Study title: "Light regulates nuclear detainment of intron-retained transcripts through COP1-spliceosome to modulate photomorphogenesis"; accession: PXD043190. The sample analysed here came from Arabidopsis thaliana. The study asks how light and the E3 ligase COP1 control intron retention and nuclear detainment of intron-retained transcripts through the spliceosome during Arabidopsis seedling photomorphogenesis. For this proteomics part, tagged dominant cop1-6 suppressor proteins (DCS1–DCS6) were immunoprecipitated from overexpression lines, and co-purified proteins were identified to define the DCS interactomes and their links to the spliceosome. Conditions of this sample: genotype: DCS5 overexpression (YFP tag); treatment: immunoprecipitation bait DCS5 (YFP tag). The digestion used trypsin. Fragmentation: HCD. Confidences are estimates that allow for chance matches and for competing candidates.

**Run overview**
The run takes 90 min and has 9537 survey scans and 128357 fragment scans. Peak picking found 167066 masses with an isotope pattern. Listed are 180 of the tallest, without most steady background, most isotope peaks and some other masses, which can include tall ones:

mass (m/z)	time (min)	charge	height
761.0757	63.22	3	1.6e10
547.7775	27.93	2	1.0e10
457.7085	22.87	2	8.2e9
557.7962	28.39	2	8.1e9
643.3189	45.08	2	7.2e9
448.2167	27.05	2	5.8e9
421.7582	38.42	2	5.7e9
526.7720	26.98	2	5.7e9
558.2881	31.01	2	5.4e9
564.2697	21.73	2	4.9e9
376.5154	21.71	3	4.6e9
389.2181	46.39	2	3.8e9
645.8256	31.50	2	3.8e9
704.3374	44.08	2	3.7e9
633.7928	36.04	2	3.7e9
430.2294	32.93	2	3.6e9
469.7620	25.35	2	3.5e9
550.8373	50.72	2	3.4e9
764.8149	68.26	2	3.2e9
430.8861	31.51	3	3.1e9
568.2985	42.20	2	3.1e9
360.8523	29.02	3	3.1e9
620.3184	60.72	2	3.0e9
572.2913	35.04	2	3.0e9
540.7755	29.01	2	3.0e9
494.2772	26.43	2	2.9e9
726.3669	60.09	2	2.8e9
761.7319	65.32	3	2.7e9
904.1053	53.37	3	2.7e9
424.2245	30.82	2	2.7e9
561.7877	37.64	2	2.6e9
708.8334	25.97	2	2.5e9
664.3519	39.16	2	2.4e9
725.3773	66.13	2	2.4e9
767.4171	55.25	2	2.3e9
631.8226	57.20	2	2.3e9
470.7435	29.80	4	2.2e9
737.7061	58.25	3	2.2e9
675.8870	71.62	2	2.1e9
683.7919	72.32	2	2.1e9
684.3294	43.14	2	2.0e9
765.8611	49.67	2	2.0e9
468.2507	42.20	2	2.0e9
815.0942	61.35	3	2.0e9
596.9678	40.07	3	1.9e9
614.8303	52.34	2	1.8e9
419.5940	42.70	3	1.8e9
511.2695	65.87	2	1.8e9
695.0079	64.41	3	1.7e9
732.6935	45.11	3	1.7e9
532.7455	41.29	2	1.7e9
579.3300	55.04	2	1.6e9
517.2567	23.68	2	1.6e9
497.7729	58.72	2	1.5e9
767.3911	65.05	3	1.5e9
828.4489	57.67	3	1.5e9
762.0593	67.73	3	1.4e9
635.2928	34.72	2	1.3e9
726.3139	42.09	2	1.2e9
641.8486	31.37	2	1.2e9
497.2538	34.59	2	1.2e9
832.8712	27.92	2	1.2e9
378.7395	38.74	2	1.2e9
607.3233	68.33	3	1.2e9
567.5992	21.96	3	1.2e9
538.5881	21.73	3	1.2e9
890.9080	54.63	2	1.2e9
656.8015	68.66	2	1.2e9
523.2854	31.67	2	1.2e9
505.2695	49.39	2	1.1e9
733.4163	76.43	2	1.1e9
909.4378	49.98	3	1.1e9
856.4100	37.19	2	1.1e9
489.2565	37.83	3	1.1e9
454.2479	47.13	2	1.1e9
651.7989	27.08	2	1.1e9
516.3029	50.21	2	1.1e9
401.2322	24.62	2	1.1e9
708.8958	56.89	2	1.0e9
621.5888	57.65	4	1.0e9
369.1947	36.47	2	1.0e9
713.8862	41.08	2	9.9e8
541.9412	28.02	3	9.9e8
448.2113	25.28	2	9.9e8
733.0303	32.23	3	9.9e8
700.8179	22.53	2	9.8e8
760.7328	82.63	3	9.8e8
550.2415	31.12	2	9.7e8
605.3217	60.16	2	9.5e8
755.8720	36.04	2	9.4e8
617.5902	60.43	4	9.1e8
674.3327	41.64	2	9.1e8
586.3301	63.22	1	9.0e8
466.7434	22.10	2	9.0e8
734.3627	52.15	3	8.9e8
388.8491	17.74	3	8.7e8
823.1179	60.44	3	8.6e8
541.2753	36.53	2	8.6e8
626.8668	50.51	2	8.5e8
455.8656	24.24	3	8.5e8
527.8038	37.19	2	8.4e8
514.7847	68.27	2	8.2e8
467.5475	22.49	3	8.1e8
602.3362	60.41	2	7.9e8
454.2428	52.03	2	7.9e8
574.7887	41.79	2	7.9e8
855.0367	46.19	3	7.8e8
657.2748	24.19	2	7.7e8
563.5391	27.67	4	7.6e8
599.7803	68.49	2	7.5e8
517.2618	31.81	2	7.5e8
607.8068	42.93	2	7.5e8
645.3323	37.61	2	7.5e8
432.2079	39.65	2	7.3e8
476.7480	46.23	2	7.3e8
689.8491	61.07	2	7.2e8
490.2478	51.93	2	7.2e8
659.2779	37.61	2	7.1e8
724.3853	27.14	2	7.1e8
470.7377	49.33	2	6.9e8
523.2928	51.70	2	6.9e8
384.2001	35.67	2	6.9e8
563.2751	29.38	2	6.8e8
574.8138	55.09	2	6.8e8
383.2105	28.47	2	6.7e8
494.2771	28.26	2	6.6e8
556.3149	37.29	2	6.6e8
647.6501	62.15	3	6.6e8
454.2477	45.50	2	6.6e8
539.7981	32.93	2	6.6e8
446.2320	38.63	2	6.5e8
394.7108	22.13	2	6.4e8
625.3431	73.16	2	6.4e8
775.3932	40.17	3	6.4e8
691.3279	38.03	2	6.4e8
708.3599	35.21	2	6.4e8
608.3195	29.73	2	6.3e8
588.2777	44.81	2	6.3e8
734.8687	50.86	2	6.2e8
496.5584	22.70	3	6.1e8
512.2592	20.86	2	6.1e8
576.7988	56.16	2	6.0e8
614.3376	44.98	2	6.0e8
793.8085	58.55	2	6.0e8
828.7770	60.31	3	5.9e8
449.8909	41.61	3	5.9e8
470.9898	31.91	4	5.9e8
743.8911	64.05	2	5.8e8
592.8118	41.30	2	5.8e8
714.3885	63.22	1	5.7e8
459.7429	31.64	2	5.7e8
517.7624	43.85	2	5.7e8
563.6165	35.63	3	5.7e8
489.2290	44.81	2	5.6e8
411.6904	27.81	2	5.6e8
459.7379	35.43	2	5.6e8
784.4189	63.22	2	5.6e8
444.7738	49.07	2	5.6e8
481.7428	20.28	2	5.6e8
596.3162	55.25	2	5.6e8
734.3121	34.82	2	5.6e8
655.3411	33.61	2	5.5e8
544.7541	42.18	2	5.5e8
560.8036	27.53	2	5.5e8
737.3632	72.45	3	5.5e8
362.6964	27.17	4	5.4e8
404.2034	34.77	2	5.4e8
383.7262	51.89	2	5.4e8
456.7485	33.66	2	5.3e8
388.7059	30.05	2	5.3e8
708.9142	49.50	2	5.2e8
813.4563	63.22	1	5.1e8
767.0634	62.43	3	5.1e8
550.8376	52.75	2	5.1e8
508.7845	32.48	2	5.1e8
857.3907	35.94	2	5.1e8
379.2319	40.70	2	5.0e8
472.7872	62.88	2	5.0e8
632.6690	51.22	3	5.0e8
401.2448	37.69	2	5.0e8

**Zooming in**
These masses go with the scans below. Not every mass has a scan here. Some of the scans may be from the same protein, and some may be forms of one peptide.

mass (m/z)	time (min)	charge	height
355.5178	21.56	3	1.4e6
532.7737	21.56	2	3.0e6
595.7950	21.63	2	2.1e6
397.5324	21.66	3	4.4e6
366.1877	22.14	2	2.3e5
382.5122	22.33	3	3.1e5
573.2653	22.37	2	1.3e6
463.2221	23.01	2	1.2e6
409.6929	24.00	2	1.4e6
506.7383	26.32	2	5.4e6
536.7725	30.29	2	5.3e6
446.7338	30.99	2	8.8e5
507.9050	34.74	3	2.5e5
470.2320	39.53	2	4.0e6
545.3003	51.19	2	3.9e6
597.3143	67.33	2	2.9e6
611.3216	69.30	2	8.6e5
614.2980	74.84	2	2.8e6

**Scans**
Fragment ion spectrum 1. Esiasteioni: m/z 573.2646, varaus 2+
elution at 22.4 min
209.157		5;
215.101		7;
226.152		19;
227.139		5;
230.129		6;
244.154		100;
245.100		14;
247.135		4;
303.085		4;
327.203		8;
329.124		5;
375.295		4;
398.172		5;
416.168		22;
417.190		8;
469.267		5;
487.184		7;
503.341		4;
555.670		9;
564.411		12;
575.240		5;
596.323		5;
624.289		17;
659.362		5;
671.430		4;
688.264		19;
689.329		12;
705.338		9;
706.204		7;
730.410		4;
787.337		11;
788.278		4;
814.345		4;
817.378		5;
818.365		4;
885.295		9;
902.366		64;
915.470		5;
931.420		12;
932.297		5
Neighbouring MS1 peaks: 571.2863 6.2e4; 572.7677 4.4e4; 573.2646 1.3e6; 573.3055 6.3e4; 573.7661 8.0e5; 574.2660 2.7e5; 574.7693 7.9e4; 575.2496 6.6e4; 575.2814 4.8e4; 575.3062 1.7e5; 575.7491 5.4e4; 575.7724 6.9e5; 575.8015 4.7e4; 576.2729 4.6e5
Fragment matches: y7+ (817.378); y8+ (931.420); b2+ (215.101); b4+ (416.168); b6+ (624.289); b7+ (787.337); b8+ (902.366); y2-H2O+ (226.152); y2-NH3+ (227.139); b4-H2O+ (398.172); int(AHYD) (487.184)
Suggested sequence: DVNSAHYDPK
Conf.: secure
Close rivals: none close

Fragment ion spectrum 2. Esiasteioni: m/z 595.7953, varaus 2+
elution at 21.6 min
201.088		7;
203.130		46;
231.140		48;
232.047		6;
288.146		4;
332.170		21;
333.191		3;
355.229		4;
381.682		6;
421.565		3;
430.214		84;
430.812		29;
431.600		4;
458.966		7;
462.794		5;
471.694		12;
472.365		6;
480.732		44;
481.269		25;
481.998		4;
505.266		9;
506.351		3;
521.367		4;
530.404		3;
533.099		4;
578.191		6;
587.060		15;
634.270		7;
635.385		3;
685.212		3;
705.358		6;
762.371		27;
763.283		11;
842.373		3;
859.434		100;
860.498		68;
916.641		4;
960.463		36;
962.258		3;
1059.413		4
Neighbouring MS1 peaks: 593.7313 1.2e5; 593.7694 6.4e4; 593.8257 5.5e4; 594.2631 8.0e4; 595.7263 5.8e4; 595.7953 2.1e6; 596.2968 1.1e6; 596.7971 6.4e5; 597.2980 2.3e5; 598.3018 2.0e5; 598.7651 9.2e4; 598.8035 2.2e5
Fragment matches: y4+ (505.266); y6+ (705.358); y7+ (762.371); y7++ (381.682); y8+ (859.434); y8++ (430.214); y9+ (960.463); y9++ (480.732); b3+ (332.170); y8-NH3+ (842.373); int(AE) (201.088)
Suggested sequence: MVTPGAESKDR
Conf.: secure
Close rivals: none close

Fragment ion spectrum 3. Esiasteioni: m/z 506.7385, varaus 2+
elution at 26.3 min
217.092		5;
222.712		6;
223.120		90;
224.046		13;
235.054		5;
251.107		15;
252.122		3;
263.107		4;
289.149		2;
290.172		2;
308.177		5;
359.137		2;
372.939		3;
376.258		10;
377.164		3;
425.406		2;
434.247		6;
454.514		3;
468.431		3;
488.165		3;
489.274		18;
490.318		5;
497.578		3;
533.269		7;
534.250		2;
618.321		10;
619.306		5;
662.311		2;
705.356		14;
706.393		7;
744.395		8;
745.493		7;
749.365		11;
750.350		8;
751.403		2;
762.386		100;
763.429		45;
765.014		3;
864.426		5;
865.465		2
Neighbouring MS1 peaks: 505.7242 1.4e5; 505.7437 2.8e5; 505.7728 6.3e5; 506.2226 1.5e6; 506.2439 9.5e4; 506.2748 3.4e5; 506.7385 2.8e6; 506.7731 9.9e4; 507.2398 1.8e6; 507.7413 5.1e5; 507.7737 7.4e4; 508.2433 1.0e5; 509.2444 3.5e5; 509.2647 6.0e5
Fragment matches: y4+ (489.274); y5+ (618.321); y6+ (705.356); y7+ (762.386); b2+ (251.107)
Suggested sequence: SYGSEISNR
Conf.: secure
Close rivals: none close

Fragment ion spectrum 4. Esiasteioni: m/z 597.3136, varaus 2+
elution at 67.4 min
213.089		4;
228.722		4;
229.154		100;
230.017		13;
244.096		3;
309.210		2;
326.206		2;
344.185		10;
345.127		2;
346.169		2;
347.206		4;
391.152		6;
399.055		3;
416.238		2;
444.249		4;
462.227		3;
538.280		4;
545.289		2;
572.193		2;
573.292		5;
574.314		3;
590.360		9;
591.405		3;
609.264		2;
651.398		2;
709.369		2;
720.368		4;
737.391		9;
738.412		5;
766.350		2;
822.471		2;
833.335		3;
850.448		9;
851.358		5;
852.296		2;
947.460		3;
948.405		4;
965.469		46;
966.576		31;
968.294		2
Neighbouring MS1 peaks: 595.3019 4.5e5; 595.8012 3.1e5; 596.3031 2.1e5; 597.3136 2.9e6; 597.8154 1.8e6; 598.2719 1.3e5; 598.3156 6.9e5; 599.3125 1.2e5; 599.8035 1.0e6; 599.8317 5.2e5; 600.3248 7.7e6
Fragment matches: y2+ (229.154); y3+ (344.185); b3+ (347.206); b7+ (850.448); b8+ (965.469); b8-H2O+ (947.460); int(DP) (213.089); int(NE) (244.096)
Suggested sequence: KAFNEFLDPL
Conf.: favoured
Close rivals: none close

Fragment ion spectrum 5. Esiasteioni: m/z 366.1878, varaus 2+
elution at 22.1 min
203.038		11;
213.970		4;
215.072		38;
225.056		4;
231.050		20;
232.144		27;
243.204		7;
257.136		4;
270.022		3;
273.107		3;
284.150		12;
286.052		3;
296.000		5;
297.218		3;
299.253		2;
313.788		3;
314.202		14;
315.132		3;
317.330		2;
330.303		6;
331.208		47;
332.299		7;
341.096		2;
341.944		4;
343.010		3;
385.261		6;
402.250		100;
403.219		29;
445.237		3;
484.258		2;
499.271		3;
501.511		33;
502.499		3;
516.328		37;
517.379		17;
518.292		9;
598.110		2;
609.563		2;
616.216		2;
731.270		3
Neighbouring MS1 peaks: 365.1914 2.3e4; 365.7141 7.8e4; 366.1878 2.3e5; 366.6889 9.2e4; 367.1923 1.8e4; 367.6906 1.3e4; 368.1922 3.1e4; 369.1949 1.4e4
Fragment matches: y2+ (232.144); y3+ (331.208); y4+ (402.250)
Suggested sequence: DDVAVGR
Conf.: secure
Close rivals: none close

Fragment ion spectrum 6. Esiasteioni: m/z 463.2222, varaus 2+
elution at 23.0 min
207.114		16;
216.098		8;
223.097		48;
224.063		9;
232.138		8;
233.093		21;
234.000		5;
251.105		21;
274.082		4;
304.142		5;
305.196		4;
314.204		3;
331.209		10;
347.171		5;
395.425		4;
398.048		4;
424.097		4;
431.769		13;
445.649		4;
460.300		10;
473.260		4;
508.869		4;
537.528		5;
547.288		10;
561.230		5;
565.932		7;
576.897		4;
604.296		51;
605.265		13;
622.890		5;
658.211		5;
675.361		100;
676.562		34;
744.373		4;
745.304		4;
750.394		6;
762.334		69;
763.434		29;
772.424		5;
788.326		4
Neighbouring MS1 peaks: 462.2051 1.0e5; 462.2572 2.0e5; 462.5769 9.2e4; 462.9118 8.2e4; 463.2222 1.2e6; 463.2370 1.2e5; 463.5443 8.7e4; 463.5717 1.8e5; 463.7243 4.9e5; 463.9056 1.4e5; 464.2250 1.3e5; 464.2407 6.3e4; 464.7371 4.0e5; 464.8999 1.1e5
Fragment matches: y2+ (232.138); y3+ (331.209); y5+ (547.288); y6+ (604.296); y7+ (675.361); b2+ (251.105); y8-H2O+ (744.373); b2-H2O+ (233.093); int(SAG) (216.098)
Suggested sequence: YSAGSEVGR
Conf.: secure
Close rivals: none close

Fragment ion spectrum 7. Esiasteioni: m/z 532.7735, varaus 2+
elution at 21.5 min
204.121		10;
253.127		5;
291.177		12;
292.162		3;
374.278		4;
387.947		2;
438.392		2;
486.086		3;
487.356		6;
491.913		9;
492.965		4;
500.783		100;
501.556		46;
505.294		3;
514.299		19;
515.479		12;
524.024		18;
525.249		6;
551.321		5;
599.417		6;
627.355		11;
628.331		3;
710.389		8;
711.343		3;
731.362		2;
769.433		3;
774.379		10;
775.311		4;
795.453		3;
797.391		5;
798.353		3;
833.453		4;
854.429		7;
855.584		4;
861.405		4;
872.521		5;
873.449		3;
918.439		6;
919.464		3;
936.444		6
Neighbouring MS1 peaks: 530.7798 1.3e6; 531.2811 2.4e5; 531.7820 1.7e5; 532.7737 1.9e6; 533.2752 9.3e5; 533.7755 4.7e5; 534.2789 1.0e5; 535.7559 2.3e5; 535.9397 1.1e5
Fragment matches: y3+ (291.177); b5+ (627.355); b6+ (774.379); b7+ (861.405); b8+ (918.439); y7-CH4SO+ (731.362); b6-CH4SO+ (710.389); b8-CH4SO+ (854.429); precursor-CH4SO++ (500.783)
Suggested sequence: LREDIM[Oxidation]SGK
Conf.: probable
Close rivals: none close

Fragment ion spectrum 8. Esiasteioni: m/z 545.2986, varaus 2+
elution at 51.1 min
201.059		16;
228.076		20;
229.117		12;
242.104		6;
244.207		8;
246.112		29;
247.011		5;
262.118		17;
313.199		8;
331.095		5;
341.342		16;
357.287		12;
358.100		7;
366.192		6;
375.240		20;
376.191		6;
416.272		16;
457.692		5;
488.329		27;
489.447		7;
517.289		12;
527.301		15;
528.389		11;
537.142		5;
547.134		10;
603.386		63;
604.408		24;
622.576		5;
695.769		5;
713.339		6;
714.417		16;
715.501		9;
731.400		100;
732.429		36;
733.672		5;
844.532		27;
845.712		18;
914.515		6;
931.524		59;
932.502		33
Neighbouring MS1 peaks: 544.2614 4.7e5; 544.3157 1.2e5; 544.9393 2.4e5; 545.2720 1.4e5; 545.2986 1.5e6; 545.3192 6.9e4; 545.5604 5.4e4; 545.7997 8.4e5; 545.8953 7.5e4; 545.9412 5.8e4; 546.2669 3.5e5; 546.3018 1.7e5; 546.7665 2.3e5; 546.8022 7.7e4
Fragment matches: y3+ (375.240); y4+ (488.329); y6+ (731.400); y6++ (366.192); y8+ (931.524); b3+ (246.112); y8-NH3+ (914.515)
Suggested sequence: SASLQDIISR
Conf.: secure
Close rivals: none close

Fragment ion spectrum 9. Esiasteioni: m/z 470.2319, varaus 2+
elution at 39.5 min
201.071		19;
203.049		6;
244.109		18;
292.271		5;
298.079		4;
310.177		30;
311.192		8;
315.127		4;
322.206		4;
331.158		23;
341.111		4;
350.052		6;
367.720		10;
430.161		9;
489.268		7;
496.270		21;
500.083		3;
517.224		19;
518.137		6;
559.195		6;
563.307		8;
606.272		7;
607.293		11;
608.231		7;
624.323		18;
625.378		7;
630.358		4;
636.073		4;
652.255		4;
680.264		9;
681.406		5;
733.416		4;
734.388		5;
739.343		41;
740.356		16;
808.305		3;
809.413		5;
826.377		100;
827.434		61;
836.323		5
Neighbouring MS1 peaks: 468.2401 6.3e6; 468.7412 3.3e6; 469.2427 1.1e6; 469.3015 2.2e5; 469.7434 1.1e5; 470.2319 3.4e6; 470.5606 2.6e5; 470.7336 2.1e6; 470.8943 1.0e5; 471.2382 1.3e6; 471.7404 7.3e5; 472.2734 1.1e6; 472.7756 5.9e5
Fragment matches: y2+ (310.177); y4+ (624.323); y5+ (739.343); y6+ (826.377); y4-NH3+ (607.293); y5+ M+1 (740.356)
Suggested sequence: LSDQWYK
Conf.: secure
Close rivals: none close

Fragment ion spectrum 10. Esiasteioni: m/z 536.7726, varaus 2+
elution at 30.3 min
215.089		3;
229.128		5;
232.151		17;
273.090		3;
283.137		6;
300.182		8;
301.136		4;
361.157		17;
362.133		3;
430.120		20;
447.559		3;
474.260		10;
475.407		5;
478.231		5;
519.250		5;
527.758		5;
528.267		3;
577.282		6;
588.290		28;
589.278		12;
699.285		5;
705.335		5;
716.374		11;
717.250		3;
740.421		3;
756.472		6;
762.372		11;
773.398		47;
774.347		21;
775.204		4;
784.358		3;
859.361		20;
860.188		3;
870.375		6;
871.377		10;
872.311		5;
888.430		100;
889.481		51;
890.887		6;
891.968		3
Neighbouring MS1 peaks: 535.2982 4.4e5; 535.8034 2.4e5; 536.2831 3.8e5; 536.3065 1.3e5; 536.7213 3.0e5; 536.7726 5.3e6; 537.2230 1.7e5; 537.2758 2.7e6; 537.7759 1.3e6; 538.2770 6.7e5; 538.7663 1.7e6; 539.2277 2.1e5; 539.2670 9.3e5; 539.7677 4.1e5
Fragment matches: y2+ (232.151); y4+ (474.260); y5+ (588.290); y6+ (716.374); y7+ (773.398); y8+ (888.430); y8-H2O+ (870.375); y8-NH3+ (871.377); precursor-H2O++ (527.758); precursor-NH3++ (528.267)
Suggested sequence: ALDGQNLEGR
Conf.: secure
Close rivals: none close

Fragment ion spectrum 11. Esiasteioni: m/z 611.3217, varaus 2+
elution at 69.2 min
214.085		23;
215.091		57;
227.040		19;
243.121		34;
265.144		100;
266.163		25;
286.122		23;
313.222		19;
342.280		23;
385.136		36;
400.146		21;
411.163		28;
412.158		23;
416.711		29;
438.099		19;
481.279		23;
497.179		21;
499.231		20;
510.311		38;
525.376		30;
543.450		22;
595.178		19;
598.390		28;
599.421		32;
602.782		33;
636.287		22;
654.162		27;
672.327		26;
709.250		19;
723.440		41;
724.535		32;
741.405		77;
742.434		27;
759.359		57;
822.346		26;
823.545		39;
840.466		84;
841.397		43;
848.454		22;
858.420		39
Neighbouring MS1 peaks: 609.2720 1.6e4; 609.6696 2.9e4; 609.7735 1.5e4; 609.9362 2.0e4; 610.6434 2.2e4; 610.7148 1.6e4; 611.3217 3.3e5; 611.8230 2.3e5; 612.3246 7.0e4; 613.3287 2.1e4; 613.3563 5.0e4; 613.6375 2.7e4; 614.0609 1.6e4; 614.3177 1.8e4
Fragment matches: b6+ (672.327); b7+ (759.359); b8+ (858.420); b8-NH3+ (841.397)
Suggested sequence: EIVNSESVVVF
Conf.: favoured
Close rivals: none close

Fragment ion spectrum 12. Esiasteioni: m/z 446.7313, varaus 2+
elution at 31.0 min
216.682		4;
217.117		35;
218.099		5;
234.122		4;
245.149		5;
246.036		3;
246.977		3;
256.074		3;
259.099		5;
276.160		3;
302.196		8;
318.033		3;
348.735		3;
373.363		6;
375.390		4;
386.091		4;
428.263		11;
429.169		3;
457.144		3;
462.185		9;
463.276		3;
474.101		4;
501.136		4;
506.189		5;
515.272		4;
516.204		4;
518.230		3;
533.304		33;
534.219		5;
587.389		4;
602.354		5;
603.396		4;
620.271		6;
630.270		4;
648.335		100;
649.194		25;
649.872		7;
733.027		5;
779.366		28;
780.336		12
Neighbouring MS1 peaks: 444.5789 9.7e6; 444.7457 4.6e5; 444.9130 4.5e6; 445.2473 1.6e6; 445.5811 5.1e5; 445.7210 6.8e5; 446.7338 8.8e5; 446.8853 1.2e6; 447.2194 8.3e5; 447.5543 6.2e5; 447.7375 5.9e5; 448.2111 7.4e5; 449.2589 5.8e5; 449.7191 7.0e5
Fragment matches: y2+ (276.160); y5+ (533.304); y6+ (648.335); y7+ (779.366); b5+ (518.230)
Suggested sequence: LMDASVTR
Conf.: secure
Close rivals: none close

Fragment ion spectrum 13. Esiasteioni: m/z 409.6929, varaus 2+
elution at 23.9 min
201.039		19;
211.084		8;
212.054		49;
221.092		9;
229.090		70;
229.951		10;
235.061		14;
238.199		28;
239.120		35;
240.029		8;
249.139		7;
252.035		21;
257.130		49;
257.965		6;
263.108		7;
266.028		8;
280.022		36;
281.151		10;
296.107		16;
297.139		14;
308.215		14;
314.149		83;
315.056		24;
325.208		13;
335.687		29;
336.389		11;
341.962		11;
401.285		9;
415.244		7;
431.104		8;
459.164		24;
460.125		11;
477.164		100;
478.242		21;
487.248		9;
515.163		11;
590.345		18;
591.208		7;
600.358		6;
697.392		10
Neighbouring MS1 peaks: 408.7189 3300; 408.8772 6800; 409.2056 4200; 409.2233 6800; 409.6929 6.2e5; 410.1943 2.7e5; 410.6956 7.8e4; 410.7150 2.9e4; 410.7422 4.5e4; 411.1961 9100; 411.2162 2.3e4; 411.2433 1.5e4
Fragment matches: y2+ (257.130); y3+ (314.149); b2+ (229.090); y2-H2O+ (239.120); b2-H2O+ (211.084); b4-H2O+ (487.248)
Suggested sequence: NNIYGTH
Conf.: probable
Close rivals: none close

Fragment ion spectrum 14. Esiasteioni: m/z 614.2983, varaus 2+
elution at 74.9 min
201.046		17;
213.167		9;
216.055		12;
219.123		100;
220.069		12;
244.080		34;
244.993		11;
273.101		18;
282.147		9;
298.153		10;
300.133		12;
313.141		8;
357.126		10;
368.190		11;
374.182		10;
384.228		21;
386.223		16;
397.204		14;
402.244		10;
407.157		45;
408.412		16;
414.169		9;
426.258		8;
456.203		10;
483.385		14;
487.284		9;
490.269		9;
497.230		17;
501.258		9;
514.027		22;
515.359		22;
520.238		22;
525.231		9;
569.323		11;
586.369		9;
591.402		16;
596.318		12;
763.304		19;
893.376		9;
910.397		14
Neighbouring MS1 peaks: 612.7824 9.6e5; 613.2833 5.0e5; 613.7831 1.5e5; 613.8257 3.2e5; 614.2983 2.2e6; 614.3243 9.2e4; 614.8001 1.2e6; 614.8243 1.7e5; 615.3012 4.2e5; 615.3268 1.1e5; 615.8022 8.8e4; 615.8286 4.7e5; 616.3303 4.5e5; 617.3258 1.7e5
Fragment matches: b3+ (407.157); b4+ (520.238); b7+ (763.304); b8+ (910.397); b8-NH3+ (893.376)
Suggested sequence: NEYLAGDFVSL
Conf.: probable
Close rivals: none close

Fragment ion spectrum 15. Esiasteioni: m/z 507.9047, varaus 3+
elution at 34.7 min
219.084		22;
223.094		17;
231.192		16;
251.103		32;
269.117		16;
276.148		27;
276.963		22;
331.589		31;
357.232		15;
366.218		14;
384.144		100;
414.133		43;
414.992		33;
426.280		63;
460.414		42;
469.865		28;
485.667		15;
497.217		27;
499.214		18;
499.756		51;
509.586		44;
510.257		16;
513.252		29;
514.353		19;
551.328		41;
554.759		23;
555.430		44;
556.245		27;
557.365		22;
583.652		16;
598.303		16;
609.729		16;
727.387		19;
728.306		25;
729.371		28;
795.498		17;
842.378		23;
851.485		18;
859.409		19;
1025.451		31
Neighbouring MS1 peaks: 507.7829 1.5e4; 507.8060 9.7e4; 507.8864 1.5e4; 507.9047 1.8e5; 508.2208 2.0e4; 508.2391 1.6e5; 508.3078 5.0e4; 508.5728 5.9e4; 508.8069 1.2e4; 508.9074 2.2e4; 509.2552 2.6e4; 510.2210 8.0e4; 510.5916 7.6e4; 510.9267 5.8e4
Fragment matches: y5+ (551.328); y9+ (1025.451); y9++ (513.252); b3+ (384.144); b4+ (497.217); a2+ (219.084)
Suggested sequence: DMHITEDEHGPLK
Conf.: probable
Close rivals: none close

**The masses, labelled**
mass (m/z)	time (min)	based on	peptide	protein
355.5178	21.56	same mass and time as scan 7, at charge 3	LREDIM[Oxidation]SGK	CPFTSY
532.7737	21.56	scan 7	LREDIM[Oxidation]SGK	CPFTSY
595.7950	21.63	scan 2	MVTPGAESKDR	FBA2
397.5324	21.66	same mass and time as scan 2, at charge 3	MVTPGAESKDR	FBA2
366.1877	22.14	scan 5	DDVAVGR	aspartate-semialdehyde dehydrogenase (A0A7G2DQT5)
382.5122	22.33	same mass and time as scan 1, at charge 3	DVNSAHYDPK	SMP2 (or a close relative)
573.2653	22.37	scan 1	DVNSAHYDPK	SMP2 (or a close relative)
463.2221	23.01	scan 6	YSAGSEVGR	DRT102
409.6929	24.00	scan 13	NNIYGTH	RHM1 (or a close relative)
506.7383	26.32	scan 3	SYGSEISNR	ARA1
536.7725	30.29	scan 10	ALDGQNLEGR	CP31A (or a close relative)
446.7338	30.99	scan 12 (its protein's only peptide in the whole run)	LMDASVTR	POX1 (rests on one peptide)
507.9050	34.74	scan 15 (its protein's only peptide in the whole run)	DMHITEDEHGPLK	TRM3 (rests on one peptide)
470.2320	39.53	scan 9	LSDQWYK	UBP12 (or a close relative)
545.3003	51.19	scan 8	SASLQDIISR	PHS2
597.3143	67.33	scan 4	KAFNEFLDPL (uncertain)	HSP90-5, if the peptide is right
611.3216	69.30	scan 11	EIVNSESVVVF (uncertain)	GRXC2, if the peptide is right
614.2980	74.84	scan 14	NEYLAGDFVSL	GSTF10